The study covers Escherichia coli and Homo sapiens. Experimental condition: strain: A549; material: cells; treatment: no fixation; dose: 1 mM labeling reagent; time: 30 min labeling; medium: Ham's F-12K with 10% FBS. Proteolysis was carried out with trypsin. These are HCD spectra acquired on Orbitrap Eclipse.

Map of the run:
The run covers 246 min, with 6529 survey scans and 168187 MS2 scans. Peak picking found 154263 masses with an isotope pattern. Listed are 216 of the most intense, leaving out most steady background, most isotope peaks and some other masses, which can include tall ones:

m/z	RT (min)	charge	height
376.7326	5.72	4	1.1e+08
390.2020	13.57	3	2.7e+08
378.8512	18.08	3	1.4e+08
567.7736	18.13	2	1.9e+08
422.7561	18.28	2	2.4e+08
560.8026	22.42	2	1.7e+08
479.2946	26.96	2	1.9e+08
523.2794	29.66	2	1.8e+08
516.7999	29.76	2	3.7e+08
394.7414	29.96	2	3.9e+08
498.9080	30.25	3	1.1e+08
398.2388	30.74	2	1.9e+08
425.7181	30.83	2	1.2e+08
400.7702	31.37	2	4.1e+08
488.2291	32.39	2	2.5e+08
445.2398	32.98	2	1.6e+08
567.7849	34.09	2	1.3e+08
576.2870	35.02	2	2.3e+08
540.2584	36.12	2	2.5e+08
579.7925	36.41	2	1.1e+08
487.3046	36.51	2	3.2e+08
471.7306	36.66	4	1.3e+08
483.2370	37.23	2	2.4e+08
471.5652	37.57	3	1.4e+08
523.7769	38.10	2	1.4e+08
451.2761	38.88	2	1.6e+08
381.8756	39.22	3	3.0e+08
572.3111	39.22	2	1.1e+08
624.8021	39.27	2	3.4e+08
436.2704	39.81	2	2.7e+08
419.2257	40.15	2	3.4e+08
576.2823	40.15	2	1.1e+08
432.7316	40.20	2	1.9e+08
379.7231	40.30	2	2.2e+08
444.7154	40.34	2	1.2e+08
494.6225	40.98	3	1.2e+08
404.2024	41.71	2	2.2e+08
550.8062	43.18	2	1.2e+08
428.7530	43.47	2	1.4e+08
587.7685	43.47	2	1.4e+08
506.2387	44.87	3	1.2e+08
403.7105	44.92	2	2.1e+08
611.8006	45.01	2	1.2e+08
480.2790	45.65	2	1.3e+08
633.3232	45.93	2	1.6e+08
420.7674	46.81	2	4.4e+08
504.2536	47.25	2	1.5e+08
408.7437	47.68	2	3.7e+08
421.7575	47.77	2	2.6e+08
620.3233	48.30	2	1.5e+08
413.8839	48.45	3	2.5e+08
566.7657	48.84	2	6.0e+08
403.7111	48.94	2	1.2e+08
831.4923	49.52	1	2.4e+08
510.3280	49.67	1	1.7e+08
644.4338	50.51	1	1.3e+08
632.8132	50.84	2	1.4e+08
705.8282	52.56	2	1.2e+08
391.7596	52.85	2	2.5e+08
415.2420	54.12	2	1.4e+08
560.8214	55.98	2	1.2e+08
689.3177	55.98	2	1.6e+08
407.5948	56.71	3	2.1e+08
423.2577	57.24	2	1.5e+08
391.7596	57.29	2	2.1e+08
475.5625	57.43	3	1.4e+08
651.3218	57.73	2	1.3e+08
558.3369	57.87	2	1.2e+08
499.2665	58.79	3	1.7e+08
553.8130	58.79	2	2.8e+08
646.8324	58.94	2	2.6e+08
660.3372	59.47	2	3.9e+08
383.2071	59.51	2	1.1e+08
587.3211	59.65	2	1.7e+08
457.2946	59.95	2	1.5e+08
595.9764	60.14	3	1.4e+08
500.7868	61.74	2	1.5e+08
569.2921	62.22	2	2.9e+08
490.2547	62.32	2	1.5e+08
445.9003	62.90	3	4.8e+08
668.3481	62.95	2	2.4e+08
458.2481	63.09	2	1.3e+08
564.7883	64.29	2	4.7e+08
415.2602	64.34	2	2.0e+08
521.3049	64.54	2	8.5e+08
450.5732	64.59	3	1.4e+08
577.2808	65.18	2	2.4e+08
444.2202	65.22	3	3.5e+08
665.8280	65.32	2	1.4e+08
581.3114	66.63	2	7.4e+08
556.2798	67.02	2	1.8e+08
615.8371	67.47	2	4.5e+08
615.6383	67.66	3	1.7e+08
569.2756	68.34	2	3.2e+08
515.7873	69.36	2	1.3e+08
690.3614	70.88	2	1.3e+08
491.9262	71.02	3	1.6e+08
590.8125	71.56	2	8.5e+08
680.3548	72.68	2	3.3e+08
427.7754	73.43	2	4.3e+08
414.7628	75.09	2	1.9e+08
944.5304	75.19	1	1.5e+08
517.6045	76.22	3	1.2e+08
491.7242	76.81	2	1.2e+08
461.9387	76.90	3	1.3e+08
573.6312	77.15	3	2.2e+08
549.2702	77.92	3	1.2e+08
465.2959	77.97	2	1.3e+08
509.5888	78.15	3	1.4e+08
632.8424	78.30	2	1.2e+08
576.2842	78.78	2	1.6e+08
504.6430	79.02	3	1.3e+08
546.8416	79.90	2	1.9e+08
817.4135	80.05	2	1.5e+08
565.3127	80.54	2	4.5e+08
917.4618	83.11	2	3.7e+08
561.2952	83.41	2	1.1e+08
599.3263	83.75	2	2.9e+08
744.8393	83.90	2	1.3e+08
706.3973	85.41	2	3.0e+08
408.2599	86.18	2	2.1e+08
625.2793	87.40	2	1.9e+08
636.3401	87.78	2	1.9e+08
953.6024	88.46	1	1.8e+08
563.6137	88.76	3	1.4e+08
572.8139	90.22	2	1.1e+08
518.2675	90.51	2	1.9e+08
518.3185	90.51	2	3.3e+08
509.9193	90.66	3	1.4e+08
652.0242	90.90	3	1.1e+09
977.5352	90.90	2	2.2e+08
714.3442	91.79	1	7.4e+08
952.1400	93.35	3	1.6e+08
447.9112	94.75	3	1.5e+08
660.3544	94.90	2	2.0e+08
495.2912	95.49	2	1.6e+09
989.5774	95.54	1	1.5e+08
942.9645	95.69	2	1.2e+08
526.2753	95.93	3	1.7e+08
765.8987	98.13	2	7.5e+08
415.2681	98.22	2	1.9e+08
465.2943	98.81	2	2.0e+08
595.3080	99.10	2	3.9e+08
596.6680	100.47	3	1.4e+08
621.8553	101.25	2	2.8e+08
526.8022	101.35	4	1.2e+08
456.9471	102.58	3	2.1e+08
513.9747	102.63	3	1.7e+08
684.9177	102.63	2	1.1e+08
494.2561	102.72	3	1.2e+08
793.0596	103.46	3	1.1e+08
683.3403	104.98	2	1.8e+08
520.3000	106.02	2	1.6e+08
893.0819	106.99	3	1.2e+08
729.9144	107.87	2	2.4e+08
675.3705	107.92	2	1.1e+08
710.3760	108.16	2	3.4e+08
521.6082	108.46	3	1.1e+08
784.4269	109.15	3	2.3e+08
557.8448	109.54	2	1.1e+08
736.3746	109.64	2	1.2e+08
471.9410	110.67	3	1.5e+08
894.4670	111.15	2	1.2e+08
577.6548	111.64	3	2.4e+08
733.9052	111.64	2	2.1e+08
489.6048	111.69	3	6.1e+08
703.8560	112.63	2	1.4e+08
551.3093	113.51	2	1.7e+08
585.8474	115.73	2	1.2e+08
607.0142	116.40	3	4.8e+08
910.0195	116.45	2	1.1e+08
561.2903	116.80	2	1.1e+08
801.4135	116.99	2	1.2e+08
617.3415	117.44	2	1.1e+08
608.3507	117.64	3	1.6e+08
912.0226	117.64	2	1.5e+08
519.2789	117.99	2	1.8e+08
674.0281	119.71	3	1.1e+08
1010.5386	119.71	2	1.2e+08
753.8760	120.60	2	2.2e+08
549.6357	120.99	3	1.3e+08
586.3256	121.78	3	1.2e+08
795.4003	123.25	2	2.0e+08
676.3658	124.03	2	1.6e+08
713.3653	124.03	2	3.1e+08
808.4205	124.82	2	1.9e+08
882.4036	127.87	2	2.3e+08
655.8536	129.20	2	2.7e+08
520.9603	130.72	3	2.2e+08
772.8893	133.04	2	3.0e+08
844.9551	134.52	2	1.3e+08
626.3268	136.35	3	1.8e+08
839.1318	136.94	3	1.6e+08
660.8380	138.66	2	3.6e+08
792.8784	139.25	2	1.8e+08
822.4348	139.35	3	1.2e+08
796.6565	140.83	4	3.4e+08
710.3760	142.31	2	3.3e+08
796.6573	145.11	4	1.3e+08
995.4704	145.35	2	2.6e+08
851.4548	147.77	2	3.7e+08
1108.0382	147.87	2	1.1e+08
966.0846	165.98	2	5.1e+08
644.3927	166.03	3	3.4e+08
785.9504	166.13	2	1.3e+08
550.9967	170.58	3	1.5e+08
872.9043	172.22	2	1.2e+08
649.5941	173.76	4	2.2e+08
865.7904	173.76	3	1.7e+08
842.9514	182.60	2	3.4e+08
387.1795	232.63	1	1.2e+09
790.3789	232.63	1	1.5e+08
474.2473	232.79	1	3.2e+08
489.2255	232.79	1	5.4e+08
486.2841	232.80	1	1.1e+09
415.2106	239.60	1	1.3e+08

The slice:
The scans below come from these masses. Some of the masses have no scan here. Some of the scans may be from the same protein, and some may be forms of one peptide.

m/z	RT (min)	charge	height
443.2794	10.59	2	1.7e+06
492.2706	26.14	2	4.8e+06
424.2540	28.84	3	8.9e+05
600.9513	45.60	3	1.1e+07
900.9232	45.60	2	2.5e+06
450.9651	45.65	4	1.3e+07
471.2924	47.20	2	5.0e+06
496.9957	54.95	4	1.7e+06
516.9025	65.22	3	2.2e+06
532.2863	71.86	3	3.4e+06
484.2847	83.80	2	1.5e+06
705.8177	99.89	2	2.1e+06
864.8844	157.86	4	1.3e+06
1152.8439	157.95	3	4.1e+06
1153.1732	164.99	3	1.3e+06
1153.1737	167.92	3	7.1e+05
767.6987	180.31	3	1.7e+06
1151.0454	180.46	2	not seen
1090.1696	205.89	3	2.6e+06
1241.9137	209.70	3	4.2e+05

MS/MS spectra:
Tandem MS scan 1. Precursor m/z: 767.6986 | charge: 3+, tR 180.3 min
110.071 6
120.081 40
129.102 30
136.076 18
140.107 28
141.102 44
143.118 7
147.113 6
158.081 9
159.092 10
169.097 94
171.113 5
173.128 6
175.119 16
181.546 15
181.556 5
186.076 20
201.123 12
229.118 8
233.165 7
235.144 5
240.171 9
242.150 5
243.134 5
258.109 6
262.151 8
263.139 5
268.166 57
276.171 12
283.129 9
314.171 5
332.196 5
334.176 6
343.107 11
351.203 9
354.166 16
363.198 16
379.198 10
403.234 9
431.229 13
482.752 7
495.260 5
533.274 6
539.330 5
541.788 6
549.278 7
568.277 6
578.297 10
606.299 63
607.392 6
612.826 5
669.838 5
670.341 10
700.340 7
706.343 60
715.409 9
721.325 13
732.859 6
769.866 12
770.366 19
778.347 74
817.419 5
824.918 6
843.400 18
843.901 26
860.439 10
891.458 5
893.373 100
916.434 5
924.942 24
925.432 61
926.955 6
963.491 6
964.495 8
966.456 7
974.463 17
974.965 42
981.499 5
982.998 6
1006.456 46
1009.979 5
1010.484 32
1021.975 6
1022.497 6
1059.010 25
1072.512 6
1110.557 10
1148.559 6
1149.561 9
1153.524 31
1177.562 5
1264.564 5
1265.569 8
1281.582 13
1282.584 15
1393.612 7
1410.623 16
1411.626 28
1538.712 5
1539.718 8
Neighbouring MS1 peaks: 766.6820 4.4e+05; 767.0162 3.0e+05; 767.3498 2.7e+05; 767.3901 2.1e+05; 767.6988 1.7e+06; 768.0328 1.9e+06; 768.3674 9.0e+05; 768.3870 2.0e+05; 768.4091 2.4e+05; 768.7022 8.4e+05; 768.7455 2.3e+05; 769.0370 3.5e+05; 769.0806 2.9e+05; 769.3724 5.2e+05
Identified fragments: 175.119 [y1]; 262.151 [y2]; 363.198 [y3]; 549.278 [y4]; 606.299 [y5]; 721.325 [y6]; 778.347 [y7]; 893.373 [y8]; 1006.456 [y9]; 1153.524 [y10]; 1281.582 [y11]; 1410.623 [y12]; 891.458 [b7]; 1148.559 [b9]; 1264.564 [y11-NH3]; 1393.612 [y12-NH3]; 379.198 [b4-H2O]; 268.166 [int PAV]; 334.176 [int AVY]; 431.229 [int PAVY]; 495.260 [int YFK(prop)]; 578.297 [int PAVYF]; 120.081 [Imm-F]; 136.076 [Imm-Y]; 159.092 [Imm-W]; 1282.584 [y11 isotope]; 1411.626 [y12 isotope]
Candidate: EPAVYFK(prop)EQFLDGDGWTSR (fairly confident, 90%)
Protein: Calreticulin (CALR, P27797)

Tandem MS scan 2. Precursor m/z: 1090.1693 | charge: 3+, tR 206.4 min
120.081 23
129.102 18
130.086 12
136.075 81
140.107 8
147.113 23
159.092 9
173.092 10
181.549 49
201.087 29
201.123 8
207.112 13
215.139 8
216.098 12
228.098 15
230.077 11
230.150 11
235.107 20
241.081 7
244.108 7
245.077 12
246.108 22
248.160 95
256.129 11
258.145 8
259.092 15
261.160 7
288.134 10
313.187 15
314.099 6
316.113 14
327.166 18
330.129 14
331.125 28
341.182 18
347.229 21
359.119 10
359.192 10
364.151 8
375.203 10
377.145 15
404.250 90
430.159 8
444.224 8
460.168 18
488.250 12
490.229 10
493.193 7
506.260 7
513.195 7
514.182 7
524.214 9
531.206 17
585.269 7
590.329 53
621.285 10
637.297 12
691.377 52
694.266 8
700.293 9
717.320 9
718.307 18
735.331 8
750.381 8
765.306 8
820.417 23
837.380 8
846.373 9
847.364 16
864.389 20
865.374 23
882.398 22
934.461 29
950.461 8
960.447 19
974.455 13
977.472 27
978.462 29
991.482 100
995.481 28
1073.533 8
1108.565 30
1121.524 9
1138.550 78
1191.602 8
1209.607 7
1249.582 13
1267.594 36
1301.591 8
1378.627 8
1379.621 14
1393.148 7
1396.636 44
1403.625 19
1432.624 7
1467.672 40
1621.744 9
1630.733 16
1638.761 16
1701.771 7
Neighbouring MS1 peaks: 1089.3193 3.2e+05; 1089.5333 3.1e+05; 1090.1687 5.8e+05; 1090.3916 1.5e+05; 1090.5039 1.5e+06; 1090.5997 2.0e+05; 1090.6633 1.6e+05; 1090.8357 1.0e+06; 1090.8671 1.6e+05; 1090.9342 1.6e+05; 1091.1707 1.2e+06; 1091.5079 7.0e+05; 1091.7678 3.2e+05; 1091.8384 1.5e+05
Identified fragments: 147.113 [y1]; 248.160 [y2]; 347.229 [y3]; 404.250 [y4]; 590.329 [y5]; 691.377 [y6]; 820.417 [y7]; 934.461 [y8]; 991.482 [y9]; 1138.550 [y10]; 1267.594 [y11]; 1396.636 [y12]; 1467.672 [y13]; 1630.733 [y14]; 1701.771 [y15]; 246.108 [b3]; 359.192 [b4]; 506.260 [b5]; 621.285 [b6]; 735.331 [b7]; 882.398 [b8]; 995.481 [b9]; 1108.565 [b10]; 1209.607 [b11]; 1638.761 [b15]; 129.102 [y1-H2O]; 130.086 [y1-NH3]; 230.150 [y2-H2O]; 974.455 [y9-NH3]; 1121.524 [y10-NH3]; 1249.582 [y11-H2O]; 1378.627 [y12-H2O]; 1379.621 [y12-NH3]; 228.098 [b3-H2O]; 341.182 [b4-H2O]; 488.250 [b5-H2O]; 717.320 [b7-H2O]; 718.307 [b7-NH3]; 864.389 [b8-H2O]; 865.374 [b8-NH3]; 977.472 [b9-H2O]; 978.462 [b9-NH3]; 1191.602 [b11-H2O]; 1621.744 [b15-NH3]; 173.092 [int EA-CO]; 201.087 [int EA]; 201.123 [int VT]; 207.112 [int AY-CO]; 215.139 [int TI]; 216.098 [int TN]; 230.077 [int DN]; 235.107 [int AY]; 241.081 [int EE-H2O]; 244.108 [int WG]; 245.077 [int DE]; 258.145 [int GVT]; 259.092 [int EE]; 261.160 [int IF]; 288.134 [int TW]; 316.113 [int DEA]; 330.129 [int AEE]; 331.125 [int TND]; 359.119 [int NDE]; 364.151 [int EAY]; 375.203 [int NFL]; 377.145 [int FDN]; 430.159 [int NDEA]; 444.224 [int TWGV]; 460.168 [int TNDE]; 490.229 [int IFDN]; 493.193 [int YAEE]; 524.214 [int FDNF]; 120.081 [Imm-F]; 136.075 [Imm-Y]; 159.092 [Imm-W]
Candidate: SGTIFDNFLITNDEAYAEEFGNETWGVTK (confident, 99%)
Protein: Calreticulin (CALR, P27797)

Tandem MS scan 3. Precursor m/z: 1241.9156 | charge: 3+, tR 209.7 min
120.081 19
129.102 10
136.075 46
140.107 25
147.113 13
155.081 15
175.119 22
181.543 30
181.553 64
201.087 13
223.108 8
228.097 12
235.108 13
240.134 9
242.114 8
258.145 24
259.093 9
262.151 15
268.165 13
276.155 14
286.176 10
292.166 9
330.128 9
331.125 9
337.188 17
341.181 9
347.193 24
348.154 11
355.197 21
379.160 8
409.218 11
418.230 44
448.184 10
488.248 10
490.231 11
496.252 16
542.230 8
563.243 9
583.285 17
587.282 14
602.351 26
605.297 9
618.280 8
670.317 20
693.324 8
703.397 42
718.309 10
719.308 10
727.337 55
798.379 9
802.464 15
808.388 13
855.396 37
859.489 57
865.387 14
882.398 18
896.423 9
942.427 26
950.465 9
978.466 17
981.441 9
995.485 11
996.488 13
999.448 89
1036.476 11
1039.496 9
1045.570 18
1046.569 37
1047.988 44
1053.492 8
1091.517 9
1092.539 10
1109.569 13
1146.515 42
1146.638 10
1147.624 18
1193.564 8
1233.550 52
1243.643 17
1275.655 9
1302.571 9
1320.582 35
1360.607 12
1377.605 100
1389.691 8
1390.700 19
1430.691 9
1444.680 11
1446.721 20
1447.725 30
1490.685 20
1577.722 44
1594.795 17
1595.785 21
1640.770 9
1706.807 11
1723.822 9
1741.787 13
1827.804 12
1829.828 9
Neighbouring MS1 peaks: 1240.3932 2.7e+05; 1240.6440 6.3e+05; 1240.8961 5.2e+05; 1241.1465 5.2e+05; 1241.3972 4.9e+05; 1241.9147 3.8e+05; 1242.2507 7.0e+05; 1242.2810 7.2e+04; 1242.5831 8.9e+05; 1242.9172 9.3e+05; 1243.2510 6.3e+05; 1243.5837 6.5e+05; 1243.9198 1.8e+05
Identified fragments: 147.113 [y1]; 276.155 [y2]; 347.193 [y3]; 418.230 [y4]; 602.351 [y5]; 703.397 [y6]; 802.464 [y7]; 859.489 [y8]; 1045.570 [y9]; 1275.655 [y11]; 1389.691 [y12]; 1446.721 [y13]; 882.398 [b8]; 995.485 [b9]; 129.102 [y1-H2O]; 258.145 [y2-H2O]; 228.097 [b3-H2O]; 341.181 [b4-H2O]; 488.248 [b5-H2O]; 718.309 [b7-NH3]; 978.466 [b9-NH3]; 330.128 [int AEE]; 331.125 [int TND]; 448.184 [int EFGN]; 490.231 [int IFDN]; 120.081 [Imm-F]; 136.075 [Imm-Y]; 996.488 [b9 isotope]; 1447.725 [y13 isotope]
Candidate: SGTIFDNFLITNDEAYAEEFGNETWGVTK(prop)AAEK (tentative, 40%)
Protein: Calreticulin (CALR, P27797), if the peptide is right

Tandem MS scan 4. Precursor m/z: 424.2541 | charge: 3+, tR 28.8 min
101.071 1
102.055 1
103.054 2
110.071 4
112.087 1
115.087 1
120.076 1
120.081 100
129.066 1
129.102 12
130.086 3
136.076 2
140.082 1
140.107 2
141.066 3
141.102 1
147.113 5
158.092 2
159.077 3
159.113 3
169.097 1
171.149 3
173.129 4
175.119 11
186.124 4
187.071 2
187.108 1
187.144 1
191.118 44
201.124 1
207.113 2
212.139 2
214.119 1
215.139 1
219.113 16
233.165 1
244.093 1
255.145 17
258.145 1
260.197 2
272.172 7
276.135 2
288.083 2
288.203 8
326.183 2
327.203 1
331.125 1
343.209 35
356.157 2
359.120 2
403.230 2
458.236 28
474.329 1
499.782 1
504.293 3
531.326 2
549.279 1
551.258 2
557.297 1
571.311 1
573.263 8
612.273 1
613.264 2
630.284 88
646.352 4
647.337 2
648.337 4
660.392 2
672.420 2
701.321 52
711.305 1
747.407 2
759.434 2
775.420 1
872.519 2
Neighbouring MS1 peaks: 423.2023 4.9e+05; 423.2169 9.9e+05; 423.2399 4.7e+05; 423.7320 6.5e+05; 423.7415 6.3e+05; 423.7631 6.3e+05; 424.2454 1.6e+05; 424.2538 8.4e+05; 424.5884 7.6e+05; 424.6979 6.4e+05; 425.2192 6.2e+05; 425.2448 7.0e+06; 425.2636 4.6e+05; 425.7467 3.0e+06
Identified fragments: 175.119 [y1]; 288.203 [y2]; 403.230 [y3]; 531.326 [y4]; 646.352 [y5]; 759.434 [y6]; 872.519 [y7]; 186.124 [b2]; 158.092 [y1-NH3]; 169.097 [b2-NH3]; 191.118 [b4-H2O^2]; 272.172 [a3]; 112.087 [Imm-R-NH3]
Candidate: GKNVLIN(deam)KDIR (confident, 98%)
Protein: Calreticulin (CALR, P27797)

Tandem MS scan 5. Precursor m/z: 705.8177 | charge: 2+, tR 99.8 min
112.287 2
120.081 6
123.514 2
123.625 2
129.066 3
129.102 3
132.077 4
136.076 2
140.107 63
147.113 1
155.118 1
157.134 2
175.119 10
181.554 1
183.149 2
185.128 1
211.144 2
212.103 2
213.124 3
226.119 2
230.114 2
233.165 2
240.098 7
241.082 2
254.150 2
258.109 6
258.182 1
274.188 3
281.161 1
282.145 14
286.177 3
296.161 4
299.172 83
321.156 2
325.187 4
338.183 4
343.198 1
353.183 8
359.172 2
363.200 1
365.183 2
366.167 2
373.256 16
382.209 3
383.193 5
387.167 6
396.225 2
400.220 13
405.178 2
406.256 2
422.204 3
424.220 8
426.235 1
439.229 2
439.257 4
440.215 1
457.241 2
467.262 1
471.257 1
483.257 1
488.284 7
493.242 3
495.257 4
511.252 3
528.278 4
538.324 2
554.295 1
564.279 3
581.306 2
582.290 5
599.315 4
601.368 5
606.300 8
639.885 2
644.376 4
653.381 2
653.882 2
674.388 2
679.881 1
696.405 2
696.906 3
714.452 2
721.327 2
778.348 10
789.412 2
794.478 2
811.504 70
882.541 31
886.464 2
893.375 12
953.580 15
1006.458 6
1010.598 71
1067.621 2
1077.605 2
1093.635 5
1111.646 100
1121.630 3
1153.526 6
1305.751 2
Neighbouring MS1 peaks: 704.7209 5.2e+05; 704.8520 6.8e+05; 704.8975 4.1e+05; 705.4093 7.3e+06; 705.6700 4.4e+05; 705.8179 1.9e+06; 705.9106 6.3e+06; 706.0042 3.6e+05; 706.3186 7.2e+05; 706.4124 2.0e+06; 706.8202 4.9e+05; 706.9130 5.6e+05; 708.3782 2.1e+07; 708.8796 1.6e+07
Compared with scan 1, this peptide measures about 890.45 Da lighter. The peaks in common include scan 1's y1, y3, y5, y6, y7, y8, y9 and y10. Shifted by that mass: that scan's b9 to 258.109 (b2 here).
Identified fragments: 175.119 [y1]; 363.200 [y3]; 606.300 [y5]; 721.327 [y6]; 778.348 [y7]; 893.375 [y8]; 1006.458 [y9]; 1153.526 [y10]; 258.109 [b2]; 405.178 [b3]; 240.098 [b2-H2O]; 241.082 [b2-NH3]; 387.167 [b3-H2O]; 230.114 [a2]; 120.081 [Imm-F]
Candidate: EQFLDGDGWTSR (fairly confident, 90%)
Protein: Calreticulin (CALR, P27797)

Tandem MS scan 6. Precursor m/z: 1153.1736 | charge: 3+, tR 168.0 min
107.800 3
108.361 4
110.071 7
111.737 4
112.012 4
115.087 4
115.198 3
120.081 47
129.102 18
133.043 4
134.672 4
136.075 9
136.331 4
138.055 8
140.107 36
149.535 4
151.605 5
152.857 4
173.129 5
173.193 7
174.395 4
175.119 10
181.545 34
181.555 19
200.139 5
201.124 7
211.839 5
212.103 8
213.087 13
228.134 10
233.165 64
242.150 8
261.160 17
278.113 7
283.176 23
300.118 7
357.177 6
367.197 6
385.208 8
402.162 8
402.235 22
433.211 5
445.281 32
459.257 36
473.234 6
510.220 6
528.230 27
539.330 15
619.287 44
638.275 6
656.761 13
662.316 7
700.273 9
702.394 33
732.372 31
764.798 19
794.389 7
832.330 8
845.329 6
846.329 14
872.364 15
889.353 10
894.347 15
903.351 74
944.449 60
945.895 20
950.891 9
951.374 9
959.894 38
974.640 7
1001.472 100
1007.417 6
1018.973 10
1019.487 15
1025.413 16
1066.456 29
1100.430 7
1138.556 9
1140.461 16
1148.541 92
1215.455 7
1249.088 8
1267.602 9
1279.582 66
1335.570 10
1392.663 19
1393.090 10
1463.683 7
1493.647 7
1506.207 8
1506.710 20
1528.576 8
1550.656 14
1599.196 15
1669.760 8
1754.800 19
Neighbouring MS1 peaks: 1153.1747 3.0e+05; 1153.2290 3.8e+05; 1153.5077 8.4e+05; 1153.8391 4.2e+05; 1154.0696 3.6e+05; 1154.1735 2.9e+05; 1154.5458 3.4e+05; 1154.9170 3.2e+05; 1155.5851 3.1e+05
Identified fragments: 402.235 [y4]; 459.257 [y5]; 619.287 [y6]; 732.372 [y7]; 944.449 [y9]; 1001.472 [y10]; 1148.541 [y11]; 1279.582 [y12]; 1392.663 [y13]; 1506.710 [y14]; 1669.760 [y15]; 1335.570 [y24^2]; 1393.090 [y25^2]; 1550.656 [y28^2]; 1066.456 [y29^3]; 261.160 [b2]; 129.102 [y1-H2O]; 385.208 [y4-NH3]; 233.165 [a2]; 173.129 [int SL-CO]; 200.139 [int NI-CO]; 201.124 [int SL]; 212.103 [int GPG]; 213.087 [int PN(deam)]; 228.134 [int NI]; 278.113 [int YN]; 300.118 [int PN(deam)S]; 357.177 [int LDQ]; 528.230 [int PN(deam)SLD]; 110.071 [Imm-H]; 120.081 [Imm-F]; 133.043 [Imm-C(cam)]; 136.075 [Imm-Y]
Candidate: LFPN(deam)SLDQTDMHGDSEYNIMFGPDIC(cam)GPGTK (confident, 98%)
Protein: Calreticulin (CALR, P27797)

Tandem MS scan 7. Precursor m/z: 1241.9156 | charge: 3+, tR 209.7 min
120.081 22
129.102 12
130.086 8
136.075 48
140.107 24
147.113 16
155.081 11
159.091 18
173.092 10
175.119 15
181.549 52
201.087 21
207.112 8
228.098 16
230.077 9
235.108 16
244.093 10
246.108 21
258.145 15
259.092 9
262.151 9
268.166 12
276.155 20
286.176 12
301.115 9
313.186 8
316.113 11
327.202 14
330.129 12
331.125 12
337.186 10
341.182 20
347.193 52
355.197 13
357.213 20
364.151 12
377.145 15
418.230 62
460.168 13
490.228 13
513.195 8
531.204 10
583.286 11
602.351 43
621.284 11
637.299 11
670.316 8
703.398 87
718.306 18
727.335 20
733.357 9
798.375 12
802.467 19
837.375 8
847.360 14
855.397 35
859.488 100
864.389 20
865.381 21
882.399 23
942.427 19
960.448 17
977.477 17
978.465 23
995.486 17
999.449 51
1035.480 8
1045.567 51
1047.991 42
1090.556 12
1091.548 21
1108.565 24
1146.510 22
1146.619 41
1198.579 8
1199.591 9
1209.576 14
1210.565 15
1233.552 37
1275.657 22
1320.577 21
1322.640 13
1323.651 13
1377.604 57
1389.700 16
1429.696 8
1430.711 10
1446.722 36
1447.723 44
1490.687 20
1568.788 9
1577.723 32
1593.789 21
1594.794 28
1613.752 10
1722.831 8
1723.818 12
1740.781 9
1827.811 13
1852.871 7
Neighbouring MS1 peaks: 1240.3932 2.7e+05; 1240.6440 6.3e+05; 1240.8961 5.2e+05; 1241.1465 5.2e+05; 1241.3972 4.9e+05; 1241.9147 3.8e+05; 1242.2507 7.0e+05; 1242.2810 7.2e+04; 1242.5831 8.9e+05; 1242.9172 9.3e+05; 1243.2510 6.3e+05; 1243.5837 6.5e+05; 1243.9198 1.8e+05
Compared with scan 2, this peptide measures about 455.24 Da heavier. The peaks in common include that scan's b3, b6, b8, b9, b10 and y1. Shifted by that mass: that scan's y2 to 703.398 (y6 here), y3 to 802.467 (y7 here), y4 to 859.488 (y8 here), y5 to 1045.567 (y9 here), y6 to 1146.619 (y10 here).
Identified fragments: 147.113 [y1]; 276.155 [y2]; 347.193 [y3]; 418.230 [y4]; 602.351 [y5]; 703.398 [y6]; 802.467 [y7]; 859.488 [y8]; 1045.567 [y9]; 1146.619 [y10]; 1275.657 [y11]; 1389.700 [y12]; 1446.722 [y13]; 1593.789 [y14]; 1722.831 [y15]; 246.108 [b3]; 621.284 [b6]; 882.399 [b8]; 995.486 [b9]; 1108.565 [b10]; 1323.651 [b12]; 129.102 [y1-H2O]; 130.086 [y1-NH3]; 258.145 [y2-H2O]; 1429.696 [y13-NH3]; 228.098 [b3-H2O]; 341.182 [b4-H2O]; 718.306 [b7-NH3]; 864.389 [b8-H2O]; 977.477 [b9-H2O]; 978.465 [b9-NH3]; 1090.556 [b10-H2O]; 1091.548 [b10-NH3]; 173.092 [int EA-CO]; 201.087 [int EA]; 207.112 [int AY-CO]; 230.077 [int DN]; 235.108 [int AY]; 244.093 [int NE]; 259.092 [int EE]; 268.166 [int TK(prop)-H2O]; 286.176 [int TK(prop)]; 301.115 [int GNE]; 316.113 [int DEA]; 327.202 [int K(prop)AA]; 330.129 [int AEE]; 331.125 [int TND]; 357.213 [int TK(prop)A]; 364.151 [int EAY]; 377.145 [int FDN]; 460.168 [int TNDE]; 490.228 [int IFDN]; 120.081 [Imm-F]; 136.075 [Imm-Y]; 159.091 [Imm-W]; 1430.711 [y13-NH3 isotope]; 1447.723 [y13 isotope]; 1594.794 [y14 isotope]
Candidate: SGTIFDNFLITNDEAYAEEFGNETWGVTK(prop)AAEK (fairly confident, 90%)
Protein: Calreticulin (CALR, P27797)

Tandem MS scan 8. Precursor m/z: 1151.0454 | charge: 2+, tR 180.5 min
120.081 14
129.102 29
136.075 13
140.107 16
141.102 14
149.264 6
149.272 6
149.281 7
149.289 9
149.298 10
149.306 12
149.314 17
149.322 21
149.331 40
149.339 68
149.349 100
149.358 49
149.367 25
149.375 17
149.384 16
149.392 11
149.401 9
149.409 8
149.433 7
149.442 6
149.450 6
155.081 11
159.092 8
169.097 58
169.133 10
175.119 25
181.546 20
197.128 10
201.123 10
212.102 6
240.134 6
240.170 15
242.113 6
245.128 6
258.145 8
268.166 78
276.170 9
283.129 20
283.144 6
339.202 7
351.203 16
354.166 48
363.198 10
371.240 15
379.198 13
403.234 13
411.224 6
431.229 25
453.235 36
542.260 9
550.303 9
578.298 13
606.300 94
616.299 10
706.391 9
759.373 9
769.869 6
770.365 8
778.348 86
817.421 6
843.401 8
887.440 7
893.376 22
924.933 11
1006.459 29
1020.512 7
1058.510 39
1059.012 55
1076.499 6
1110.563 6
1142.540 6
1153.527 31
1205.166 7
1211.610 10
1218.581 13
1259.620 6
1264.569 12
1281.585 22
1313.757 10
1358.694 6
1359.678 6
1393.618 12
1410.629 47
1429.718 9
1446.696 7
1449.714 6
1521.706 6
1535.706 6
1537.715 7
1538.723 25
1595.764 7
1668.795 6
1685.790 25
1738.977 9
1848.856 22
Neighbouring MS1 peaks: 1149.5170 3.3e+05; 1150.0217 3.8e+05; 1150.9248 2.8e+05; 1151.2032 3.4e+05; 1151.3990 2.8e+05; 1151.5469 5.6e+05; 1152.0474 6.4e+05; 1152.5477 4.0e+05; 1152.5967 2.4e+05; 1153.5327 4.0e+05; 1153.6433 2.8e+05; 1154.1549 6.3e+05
The same neutral mass as scan 1, in a different charge state and at about the same time. Recurring here: scan 1's y3, y5, y7, y8, y9, y10, y11 and y12.
Identified fragments: 175.119 [y1]; 363.198 [y3]; 606.300 [y5]; 778.348 [y7]; 893.376 [y8]; 1006.459 [y9]; 1153.527 [y10]; 1281.585 [y11]; 1410.629 [y12]; 1020.512 [b8]; 1264.569 [y11-NH3]; 379.198 [b4-H2O]; 542.260 [b5-H2O]; 1142.540 [parent-NH3^2]; 268.166 [int PAV]; 431.229 [int PAVY]; 578.298 [int PAVYF]; 120.081 [Imm-F]; 136.075 [Imm-Y]; 159.092 [Imm-W]
Candidate: EPAVYFK(prop)EQFLDGDGWTSR (fairly confident, 90%)
Protein: Calreticulin (CALR, P27797)

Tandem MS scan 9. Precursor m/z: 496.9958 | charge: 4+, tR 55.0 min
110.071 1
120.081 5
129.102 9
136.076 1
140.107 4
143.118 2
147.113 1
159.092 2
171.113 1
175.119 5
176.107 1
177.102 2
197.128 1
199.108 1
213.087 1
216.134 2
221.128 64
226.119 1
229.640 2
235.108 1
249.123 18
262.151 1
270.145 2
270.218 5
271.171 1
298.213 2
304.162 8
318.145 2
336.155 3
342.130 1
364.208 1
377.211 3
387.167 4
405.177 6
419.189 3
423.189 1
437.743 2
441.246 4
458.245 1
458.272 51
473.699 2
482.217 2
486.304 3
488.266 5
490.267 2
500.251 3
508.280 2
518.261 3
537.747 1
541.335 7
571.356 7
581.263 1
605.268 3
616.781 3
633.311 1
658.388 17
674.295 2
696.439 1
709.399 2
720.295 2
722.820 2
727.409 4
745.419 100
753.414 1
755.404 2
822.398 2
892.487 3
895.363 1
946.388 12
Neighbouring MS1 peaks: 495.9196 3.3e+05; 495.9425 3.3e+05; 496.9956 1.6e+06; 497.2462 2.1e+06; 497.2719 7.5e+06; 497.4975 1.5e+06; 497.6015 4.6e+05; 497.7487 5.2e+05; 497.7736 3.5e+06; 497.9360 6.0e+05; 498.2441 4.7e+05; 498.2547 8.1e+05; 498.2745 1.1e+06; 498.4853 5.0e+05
Identified fragments: 175.119 [y1]; 304.162 [y2]; 419.189 [y3]; 605.268 [y4]; 720.295 [y5]; 946.388 [y7]; 473.699 [y7^2]; 537.747 [y8^2]; 581.263 [y9^2]; 616.781 [y10^2]; 674.295 [y11^2]; 722.820 [y12^2]; 482.217 [y12^3]; 298.213 [b2]; 541.335 [b4]; 271.171 [b4^2]; 753.414 [b6]; 377.211 [b6^2]; 270.218 [a2]; 159.092 [Imm-W]
Candidate: K(prop)IKDPDASKPEDWDER (doubtful, 30%) / KIK(prop)DPDASKPEDWDER (doubtful, 10%)
Positional isomers that this scan does not fully resolve.
Protein: Calreticulin (CALR, P27797), if the peptide is right

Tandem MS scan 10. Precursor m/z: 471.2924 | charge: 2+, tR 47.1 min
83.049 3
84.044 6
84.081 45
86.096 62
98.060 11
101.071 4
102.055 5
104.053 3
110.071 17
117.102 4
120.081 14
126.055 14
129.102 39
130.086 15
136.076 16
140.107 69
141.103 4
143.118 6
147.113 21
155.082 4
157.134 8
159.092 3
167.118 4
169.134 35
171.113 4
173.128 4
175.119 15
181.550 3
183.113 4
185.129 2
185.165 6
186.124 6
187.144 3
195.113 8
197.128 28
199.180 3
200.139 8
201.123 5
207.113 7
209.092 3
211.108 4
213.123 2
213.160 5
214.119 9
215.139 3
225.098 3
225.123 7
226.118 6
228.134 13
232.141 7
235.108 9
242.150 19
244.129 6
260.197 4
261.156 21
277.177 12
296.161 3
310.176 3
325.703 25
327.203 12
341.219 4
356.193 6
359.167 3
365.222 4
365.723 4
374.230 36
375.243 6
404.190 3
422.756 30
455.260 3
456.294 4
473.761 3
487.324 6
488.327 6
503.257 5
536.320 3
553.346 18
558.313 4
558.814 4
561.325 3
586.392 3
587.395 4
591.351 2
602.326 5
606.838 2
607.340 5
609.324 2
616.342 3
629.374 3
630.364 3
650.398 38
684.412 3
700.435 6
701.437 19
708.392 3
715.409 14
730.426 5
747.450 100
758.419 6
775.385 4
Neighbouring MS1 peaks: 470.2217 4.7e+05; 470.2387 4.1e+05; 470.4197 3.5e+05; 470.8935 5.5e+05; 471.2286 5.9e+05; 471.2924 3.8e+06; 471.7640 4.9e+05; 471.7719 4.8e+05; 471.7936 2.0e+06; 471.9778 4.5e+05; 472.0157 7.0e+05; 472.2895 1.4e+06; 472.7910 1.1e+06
Identified fragments: 147.113 [y1]; 261.156 [y2]; 487.324 [y4]; 586.392 [y5]; 700.435 [y6]; 242.150 [b2]; 356.193 [b3]; 455.260 [b4]; 228.134 [b4^2]; 341.219 [b6^2]; 129.102 [y1-H2O]; 130.086 [y1-NH3]; 244.129 [y2-NH3]; 225.123 [b2-NH3]; 84.081 [Imm-K-NH3]; 86.096 [Imm-L/I]
Candidate: GK(prop)NVLINK (tentative, 50%)
Protein: Calreticulin (CALR, P27797), if the peptide is right

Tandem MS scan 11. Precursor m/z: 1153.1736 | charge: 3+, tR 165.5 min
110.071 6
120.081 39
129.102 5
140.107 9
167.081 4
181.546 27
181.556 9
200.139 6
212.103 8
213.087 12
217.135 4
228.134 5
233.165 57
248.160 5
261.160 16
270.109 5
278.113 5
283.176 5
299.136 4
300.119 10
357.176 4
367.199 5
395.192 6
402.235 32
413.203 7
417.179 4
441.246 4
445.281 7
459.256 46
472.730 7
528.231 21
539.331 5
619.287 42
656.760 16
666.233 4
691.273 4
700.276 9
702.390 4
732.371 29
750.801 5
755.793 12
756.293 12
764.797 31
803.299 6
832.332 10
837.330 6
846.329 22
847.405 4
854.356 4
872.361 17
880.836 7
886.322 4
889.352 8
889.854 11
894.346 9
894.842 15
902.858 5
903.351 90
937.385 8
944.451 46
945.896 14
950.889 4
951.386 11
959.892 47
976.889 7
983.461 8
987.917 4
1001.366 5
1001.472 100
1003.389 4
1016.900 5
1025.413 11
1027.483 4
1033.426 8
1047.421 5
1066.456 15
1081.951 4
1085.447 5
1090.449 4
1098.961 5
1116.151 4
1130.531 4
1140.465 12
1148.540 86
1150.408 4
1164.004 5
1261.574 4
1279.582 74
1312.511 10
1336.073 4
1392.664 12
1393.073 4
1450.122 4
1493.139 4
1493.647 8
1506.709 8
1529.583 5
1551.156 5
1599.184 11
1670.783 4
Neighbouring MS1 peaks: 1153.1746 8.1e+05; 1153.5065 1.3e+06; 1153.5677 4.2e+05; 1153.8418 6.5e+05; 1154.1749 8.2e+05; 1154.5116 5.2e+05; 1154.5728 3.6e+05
Same precursor as scan 6, but 3 min earlier. The peaks in common include scan 6's y9, y10, y11, y12, y13, y14, y25^2 and y29^3.
Identified fragments: 248.160 [y2]; 402.235 [y4]; 459.256 [y5]; 619.287 [y6]; 732.371 [y7]; 847.405 [y8]; 944.451 [y9]; 472.730 [y9^2]; 1001.472 [y10]; 1148.540 [y11]; 1279.582 [y12]; 1392.664 [y13]; 1506.709 [y14]; 1393.073 [y25^2]; 1493.139 [y27^2]; 1599.184 [y29^2]; 1066.456 [y29^3]; 261.160 [b2]; 1033.426 [b18^2]; 129.102 [y1-H2O]; 441.246 [y5-H2O]; 983.461 [y10-H2O]; 1130.531 [y11-H2O]; 1261.574 [y12-H2O]; 233.165 [a2]; 200.139 [int NI-CO]; 212.103 [int GPG]; 213.087 [int PN(deam)]; 228.134 [int NI]; 270.109 [int GPD]; 278.113 [int YN]; 300.119 [int PN(deam)S]; 357.176 [int LDQ]; 413.203 [int PN(deam)SL]; 417.179 [int FGPD]; 528.231 [int PN(deam)SLD]; 110.071 [Imm-H]; 120.081 [Imm-F]; 1493.647 [y27^2 isotope]
Candidate: LFPN(deam)SLDQTDMHGDSEYNIMFGPDIC(cam)GPGTK (leaning, 80%)
Protein: Calreticulin (CALR, P27797), if the peptide is right

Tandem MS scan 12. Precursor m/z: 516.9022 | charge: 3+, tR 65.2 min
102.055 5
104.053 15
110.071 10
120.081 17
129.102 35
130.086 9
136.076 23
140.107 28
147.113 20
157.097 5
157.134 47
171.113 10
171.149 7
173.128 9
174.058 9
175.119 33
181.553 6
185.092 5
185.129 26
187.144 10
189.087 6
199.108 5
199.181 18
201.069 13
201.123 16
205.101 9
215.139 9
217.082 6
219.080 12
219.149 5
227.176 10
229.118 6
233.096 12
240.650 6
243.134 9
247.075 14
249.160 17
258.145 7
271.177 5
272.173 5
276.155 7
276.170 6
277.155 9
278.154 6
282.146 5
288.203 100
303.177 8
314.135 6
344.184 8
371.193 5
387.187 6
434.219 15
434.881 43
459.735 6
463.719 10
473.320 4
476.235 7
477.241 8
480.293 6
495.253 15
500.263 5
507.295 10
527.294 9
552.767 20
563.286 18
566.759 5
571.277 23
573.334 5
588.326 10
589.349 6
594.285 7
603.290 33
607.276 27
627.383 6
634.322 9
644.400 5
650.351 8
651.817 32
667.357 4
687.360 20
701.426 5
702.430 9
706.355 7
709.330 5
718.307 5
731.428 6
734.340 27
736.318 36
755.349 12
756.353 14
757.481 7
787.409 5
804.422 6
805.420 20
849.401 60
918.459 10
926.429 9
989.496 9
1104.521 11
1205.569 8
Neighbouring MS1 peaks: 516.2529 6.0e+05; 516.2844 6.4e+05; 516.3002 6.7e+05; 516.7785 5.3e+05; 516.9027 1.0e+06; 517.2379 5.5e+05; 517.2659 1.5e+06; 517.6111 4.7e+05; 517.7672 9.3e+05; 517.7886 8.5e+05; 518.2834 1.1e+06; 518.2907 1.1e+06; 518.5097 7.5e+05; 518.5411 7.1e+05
Identified fragments: 175.119 [y1]; 303.177 [y2]; 434.219 [y3]; 571.277 [y4]; 734.340 [y5]; 918.459 [y6]; 459.735 [y6^2]; 989.496 [y7]; 495.253 [y7^2]; 1104.521 [y8]; 552.767 [y8^2]; 1205.569 [y9]; 603.290 [y9^2]; 651.817 [y10^2]; 434.881 [y10^3]; 709.330 [y11^2]; 247.075 [b2]; 594.285 [y9-H2O^2]; 219.080 [a2]; 314.135 [int DPT]; 371.193 [int DAK(prop)]; 104.053 [Imm-M]; 110.071 [Imm-H]; 136.076 [Imm-Y]
Candidate: MDPTDAK(prop)YHMQR (fairly confident, 90%)
Protein: Hsp90 co-chaperone Cdc37 (CDC37, Q16543)

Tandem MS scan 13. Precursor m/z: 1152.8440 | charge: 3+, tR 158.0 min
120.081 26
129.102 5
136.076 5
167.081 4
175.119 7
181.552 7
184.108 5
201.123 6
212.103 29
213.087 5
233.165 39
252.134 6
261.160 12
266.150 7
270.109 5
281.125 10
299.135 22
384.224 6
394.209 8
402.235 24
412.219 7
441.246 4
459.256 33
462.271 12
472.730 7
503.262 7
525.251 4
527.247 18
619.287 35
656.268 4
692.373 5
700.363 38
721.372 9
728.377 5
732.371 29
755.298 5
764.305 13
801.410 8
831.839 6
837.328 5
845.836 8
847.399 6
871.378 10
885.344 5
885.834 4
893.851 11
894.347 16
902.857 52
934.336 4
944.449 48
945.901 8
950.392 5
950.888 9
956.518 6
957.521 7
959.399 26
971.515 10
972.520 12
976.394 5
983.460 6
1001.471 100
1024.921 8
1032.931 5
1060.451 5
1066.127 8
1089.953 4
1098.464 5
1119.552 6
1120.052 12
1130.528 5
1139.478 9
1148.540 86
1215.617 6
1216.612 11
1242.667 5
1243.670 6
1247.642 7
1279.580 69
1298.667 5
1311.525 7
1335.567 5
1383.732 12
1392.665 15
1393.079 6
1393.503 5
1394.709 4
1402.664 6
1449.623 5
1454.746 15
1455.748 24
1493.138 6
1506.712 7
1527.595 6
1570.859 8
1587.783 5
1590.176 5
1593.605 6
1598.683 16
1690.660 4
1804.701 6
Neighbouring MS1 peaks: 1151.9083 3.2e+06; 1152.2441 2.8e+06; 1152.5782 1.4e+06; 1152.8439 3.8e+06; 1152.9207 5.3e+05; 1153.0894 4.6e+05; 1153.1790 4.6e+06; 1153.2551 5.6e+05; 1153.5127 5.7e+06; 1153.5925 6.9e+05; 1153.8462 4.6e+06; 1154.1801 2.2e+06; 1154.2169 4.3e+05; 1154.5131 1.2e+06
Relative to scan 6, the neutral mass is about 0.99 Da lighter. The peaks in common include that scan's y9, y10, y11, y12, y13, y14, y24^2 and y25^2. Shifted by that mass, divided by the ion's charge: scan 6's y29^3 to 1066.127.
Identified fragments: 402.235 [y4]; 459.256 [y5]; 619.287 [y6]; 732.371 [y7]; 847.399 [y8]; 944.449 [y9]; 472.730 [y9^2]; 1001.471 [y10]; 1148.540 [y11]; 1279.580 [y12]; 1392.665 [y13]; 1506.712 [y14]; 1335.567 [y24^2]; 1393.079 [y25^2]; 1449.623 [y26^2]; 1493.138 [y27^2]; 1598.683 [y29^2]; 1066.127 [y29^3]; 261.160 [b2]; 1032.931 [b18^2]; 129.102 [y1-H2O]; 384.224 [y4-H2O]; 441.246 [y5-H2O]; 983.460 [y10-H2O]; 1130.528 [y11-H2O]; 1590.176 [y29-NH3^2]; 233.165 [a2]; 184.108 [int PN-CO]; 201.123 [int SL]; 212.103 [int PN]; 213.087 [int PD]; 270.109 [int GPD]; 281.125 [int PNS-H2O]; 299.135 [int PNS]; 412.219 [int PNSL]; 527.247 [int PNSLD]; 120.081 [Imm-F]; 136.076 [Imm-Y]
Candidate: LFPNSLDQTDMHGDSEYNIMFGPDIC(cam)GPGTK (confident, 99%)
Protein: Calreticulin (CALR, P27797)

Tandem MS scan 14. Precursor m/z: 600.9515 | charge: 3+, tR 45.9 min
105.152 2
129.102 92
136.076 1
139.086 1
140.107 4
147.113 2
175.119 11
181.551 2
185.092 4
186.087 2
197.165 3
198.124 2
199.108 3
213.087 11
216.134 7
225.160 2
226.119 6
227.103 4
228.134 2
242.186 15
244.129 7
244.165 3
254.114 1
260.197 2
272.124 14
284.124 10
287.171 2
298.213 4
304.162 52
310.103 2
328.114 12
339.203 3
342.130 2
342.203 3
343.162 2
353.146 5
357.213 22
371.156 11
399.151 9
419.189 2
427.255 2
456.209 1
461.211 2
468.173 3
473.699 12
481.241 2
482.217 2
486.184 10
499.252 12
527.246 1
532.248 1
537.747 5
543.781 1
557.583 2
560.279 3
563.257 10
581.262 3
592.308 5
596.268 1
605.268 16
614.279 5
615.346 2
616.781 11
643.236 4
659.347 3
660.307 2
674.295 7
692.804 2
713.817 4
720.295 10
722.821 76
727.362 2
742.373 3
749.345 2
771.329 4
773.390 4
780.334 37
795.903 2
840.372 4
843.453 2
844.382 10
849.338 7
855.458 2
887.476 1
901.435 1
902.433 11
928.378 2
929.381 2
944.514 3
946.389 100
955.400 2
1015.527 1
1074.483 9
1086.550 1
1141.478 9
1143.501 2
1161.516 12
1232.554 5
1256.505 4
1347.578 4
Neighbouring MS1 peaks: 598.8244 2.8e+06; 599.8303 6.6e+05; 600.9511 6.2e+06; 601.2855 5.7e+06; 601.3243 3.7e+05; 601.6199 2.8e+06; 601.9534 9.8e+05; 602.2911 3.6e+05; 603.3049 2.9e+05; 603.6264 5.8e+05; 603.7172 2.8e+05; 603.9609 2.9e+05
Identified fragments: 175.119 [y1]; 304.162 [y2]; 419.189 [y3]; 605.268 [y4]; 720.295 [y5]; 849.338 [y6]; 946.389 [y7]; 473.699 [y7^2]; 1074.483 [y8]; 537.747 [y8^2]; 1161.516 [y9]; 581.262 [y9^2]; 1232.554 [y10]; 616.781 [y10^2]; 1347.578 [y11]; 674.295 [y11^2]; 722.821 [y12^2]; 482.217 [y12^3]; 780.334 [y13^2]; 844.382 [y14^2]; 563.257 [y14^3]; 242.186 [b2]; 357.213 [b3]; 727.362 [b7]; 855.458 [b8]; 749.345 [b13^2]; 928.378 [y7-H2O]; 1143.501 [y9-H2O]; 713.817 [y12-H2O^2]; 771.329 [y13-H2O^2]; 225.160 [b2-NH3]; 339.203 [b3-H2O]; 185.092 [int DP-CO]; 198.124 [int SK-H2O]; 199.108 [int PE-CO]; 213.087 [int DP]; 216.134 [int SK]; 227.103 [int PE]; 244.129 [int KD]; 284.124 [int PDA]; 287.171 [int ASK]; 328.114 [int DPD]; 342.130 [int PED]; 371.156 [int PDAS]; 399.151 [int DPDA]; 456.209 [int KDPD]; 499.252 [int PDASK]; 643.236 [int PEDWD]
Candidate: IKDPDASKPEDWDER (confident, 99%)
Protein: Calreticulin (CALR, P27797)

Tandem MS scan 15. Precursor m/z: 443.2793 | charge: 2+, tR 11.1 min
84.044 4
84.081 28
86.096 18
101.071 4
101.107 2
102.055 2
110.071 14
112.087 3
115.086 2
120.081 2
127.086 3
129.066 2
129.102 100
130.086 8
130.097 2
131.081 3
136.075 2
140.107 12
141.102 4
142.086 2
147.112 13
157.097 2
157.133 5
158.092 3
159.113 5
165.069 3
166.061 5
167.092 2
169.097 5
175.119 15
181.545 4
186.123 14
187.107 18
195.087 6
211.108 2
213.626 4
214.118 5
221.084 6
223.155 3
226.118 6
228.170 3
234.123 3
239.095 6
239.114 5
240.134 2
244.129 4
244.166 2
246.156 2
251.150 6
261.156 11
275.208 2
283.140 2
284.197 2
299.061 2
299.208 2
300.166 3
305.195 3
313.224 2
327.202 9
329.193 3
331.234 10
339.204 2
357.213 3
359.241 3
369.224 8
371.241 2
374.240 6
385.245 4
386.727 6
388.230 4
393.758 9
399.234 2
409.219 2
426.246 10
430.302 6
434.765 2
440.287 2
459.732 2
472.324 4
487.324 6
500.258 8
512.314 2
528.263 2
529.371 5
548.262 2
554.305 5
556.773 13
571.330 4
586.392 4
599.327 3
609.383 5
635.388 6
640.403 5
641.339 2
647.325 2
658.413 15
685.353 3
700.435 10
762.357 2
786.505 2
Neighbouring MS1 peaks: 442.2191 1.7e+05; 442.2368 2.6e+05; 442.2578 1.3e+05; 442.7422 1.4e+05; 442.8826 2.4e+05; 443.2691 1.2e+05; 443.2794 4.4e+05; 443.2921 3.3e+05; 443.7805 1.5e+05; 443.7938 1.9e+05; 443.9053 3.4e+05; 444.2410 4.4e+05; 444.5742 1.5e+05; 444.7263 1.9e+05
Relative to scan 4, this peptide measures about 385.20 Da lighter. Recurring here: that scan's b2. Shifted by that mass: that scan's y5 to 261.156 (y2 here), y6 to 374.240 (y3 here), y7 to 487.324 (y4 here).
Identified fragments: 147.112 [y1]; 261.156 [y2]; 374.240 [y3]; 487.324 [y4]; 244.166 [y4^2]; 586.392 [y5]; 700.435 [y6]; 186.123 [b2]; 300.166 [b3]; 399.234 [b4]; 512.314 [b5]; 129.102 [y1-H2O]; 130.086 [y1-NH3]; 244.129 [y2-NH3]; 357.213 [y3-NH3]; 169.097 [b2-NH3]; 283.140 [b3-NH3]; 371.241 [a4]; 434.765 [parent-NH3^2]; 84.081 [Imm-K-NH3]; 86.096 [Imm-L/I]; 101.107 [Imm-K]
Candidate: GKNVLINK (confident, 99%)
Protein: Calreticulin (CALR, P27797)
Looks chimeric with: RSQAGVSSGAPPGR (3+, m/z 442.90): 175.119 [y1]; 329.193 [y3]; 426.246 [y4]; 500.258 [b5]; 554.305 [y6]; 599.327 [b6]; 641.339 [y7]

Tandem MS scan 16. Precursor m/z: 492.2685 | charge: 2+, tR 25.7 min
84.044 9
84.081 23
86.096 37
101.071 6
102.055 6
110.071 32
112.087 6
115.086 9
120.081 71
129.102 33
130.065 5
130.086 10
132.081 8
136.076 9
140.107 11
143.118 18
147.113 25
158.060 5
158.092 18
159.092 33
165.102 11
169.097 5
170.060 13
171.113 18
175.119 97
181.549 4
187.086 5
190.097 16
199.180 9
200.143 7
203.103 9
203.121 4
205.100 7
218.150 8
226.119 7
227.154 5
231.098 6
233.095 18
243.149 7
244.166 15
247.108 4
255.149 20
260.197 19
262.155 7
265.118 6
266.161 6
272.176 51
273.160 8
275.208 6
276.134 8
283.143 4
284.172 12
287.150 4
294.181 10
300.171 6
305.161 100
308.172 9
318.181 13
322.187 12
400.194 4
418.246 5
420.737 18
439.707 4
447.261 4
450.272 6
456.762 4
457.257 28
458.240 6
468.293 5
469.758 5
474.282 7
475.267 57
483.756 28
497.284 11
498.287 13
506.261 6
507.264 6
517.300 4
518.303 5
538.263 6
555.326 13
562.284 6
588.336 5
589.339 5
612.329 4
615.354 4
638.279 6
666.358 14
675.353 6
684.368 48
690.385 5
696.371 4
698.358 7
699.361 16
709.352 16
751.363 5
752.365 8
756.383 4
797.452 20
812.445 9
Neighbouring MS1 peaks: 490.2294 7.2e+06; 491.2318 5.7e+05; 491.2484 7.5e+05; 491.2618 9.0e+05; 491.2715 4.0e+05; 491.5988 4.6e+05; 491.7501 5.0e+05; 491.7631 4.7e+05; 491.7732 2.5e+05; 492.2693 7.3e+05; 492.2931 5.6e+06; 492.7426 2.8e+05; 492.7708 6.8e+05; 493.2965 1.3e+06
Identified fragments: 147.113 [y1]; 284.172 [y2]; 468.293 [y3]; 555.326 [y4]; 684.368 [y5]; 797.452 [y6]; 300.171 [b2]; 129.102 [y1-H2O]; 130.086 [y1-NH3]; 266.161 [y2-H2O]; 666.358 [y5-H2O]; 272.176 [a2]; 483.756 [parent-NH3^2]; 538.263 [int ESK(prop)H]; 84.044 [Imm-E-H2O]; 84.081 [Imm-K-NH3]; 86.096 [Imm-L/I]; 102.055 [Imm-E]; 110.071 [Imm-H]; 159.092 [Imm-W]
Candidate: WIESK(prop)HK (leaning, 75%)
Protein: Calreticulin (CALR, P27797), if the peptide is right

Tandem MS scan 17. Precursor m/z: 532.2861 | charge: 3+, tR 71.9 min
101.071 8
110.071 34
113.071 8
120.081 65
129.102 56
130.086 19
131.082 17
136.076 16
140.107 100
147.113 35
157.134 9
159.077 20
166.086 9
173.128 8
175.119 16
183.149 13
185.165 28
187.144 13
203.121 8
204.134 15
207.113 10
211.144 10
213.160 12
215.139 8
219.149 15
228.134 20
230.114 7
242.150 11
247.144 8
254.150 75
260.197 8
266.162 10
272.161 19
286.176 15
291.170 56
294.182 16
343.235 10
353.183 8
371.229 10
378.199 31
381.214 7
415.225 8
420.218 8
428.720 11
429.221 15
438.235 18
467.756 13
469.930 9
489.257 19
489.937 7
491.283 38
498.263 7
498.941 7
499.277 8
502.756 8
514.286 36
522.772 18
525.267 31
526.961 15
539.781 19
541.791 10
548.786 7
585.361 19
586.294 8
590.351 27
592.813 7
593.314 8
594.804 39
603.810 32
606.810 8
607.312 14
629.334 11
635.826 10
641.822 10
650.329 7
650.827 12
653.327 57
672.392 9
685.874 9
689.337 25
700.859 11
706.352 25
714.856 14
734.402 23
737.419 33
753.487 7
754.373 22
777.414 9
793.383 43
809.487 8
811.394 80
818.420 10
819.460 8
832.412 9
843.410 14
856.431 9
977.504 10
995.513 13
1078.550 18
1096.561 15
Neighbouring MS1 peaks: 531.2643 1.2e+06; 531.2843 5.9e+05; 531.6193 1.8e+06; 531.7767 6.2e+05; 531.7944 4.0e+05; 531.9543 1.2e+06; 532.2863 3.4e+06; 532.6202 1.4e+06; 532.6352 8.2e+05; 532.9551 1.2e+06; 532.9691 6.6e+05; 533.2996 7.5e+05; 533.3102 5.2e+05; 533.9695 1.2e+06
Identified fragments: 147.113 [y1]; 204.134 [y2]; 291.170 [y3]; 378.199 [y4]; 491.283 [y5]; 590.351 [y6]; 737.419 [y7]; 266.162 [b2]; 856.431 [b7]; 428.720 [b7^2]; 129.102 [y1-H2O]; 130.086 [y1-NH3]; 110.071 [Imm-H]; 120.081 [Imm-F]; 429.221 [b7^2 isotope]
Candidate: HKSDFGK(prop)FVLSSGK selected as M+2 (leaning, 75%)
Protein: Calreticulin (CALR, P27797), if the peptide is right

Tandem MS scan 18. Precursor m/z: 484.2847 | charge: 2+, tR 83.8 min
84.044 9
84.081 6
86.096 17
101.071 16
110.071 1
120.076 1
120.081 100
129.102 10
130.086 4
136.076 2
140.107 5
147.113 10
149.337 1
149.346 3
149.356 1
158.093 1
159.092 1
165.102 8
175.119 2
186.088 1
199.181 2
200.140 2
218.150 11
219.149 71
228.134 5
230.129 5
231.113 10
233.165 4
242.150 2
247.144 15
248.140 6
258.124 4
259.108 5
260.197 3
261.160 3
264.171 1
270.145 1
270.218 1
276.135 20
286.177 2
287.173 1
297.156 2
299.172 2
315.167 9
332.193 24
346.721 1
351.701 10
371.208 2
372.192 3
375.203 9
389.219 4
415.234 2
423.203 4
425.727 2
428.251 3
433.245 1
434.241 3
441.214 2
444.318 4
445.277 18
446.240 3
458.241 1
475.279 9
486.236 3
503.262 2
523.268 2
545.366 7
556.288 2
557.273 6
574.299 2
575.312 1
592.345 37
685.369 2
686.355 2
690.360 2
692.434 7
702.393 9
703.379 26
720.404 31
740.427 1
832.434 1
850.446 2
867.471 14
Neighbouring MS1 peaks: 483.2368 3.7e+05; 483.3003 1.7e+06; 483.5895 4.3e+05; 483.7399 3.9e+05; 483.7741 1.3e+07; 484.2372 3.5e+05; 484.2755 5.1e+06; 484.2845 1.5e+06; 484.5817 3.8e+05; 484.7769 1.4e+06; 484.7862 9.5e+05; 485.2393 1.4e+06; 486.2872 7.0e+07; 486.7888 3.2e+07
Identified fragments: 147.113 [y1]; 260.197 [y2]; 444.318 [y3]; 545.366 [y4]; 692.434 [y5]; 346.721 [y5^2]; 276.135 [b2]; 423.203 [b3]; 129.102 [y1-H2O]; 130.086 [y1-NH3]; 258.124 [b2-H2O]; 259.108 [b2-NH3]; 690.360 [b5-H2O]; 101.071 [a1]; 248.140 [a2]; 475.279 [parent-H2O^2]; 415.234 [int FTK(prop)-H2O]; 433.245 [int FTK(prop)]; 84.044 [Imm-Q-NH3]; 84.081 [Imm-K-NH3]; 86.096 [Imm-L/I]; 120.081 [Imm-F]
Candidate: QFFTK(prop)IK (leaning, 75%)
Protein: Hsp90 co-chaperone Cdc37 (CDC37, Q16543), if the peptide is right

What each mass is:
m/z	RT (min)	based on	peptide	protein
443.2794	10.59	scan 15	GKNVLINK	CALR
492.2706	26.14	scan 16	WIESK(prop)HK (uncertain)	CALR, if the peptide is right
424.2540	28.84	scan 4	GKNVLIN(deam)KDIR	CALR
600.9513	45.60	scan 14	IKDPDASKPEDWDER	CALR
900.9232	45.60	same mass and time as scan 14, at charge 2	IKDPDASKPEDWDER	CALR
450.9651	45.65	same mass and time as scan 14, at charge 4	IKDPDASKPEDWDER	CALR
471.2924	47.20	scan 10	GK(prop)NVLINK (uncertain)	CALR, if the peptide is right
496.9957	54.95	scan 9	K(prop)IKDPDASKPEDWDER (only a guess)	CALR, if the peptide is right
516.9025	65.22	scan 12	MDPTDAK(prop)YHMQR	CDC37
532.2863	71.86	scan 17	HKSDFGK(prop)FVLSSGK selected as M+2 (uncertain)	CALR, if the peptide is right
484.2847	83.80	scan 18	QFFTK(prop)IK (uncertain)	CDC37, if the peptide is right
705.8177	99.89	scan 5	EQFLDGDGWTSR	CALR
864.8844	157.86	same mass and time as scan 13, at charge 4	LFPNSLDQTDMHGDSEYNIMFGPDIC(cam)GPGTK	CALR
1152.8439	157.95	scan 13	LFPNSLDQTDMHGDSEYNIMFGPDIC(cam)GPGTK	CALR
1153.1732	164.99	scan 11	LFPN(deam)SLDQTDMHGDSEYNIMFGPDIC(cam)GPGTK (uncertain)	CALR, if the peptide is right
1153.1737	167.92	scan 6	LFPN(deam)SLDQTDMHGDSEYNIMFGPDIC(cam)GPGTK	CALR
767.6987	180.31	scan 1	EPAVYFK(prop)EQFLDGDGWTSR	CALR
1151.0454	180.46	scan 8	EPAVYFK(prop)EQFLDGDGWTSR	CALR
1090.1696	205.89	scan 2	SGTIFDNFLITNDEAYAEEFGNETWGVTK	CALR
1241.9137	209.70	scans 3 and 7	SGTIFDNFLITNDEAYAEEFGNETWGVTK(prop)AAEK	CALR

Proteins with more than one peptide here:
- Scans 1, 2, 4, 5, 6, 7, 8, 13, 14 and 15: 8 peptides of Calreticulin (CALR, P27797). These scans cover residues 18-36, 112-142, 152-162, 208-222 and 323-355 of its 417 residues. Scans 3, 9, 10, 11, 16 and 17 may belong here too.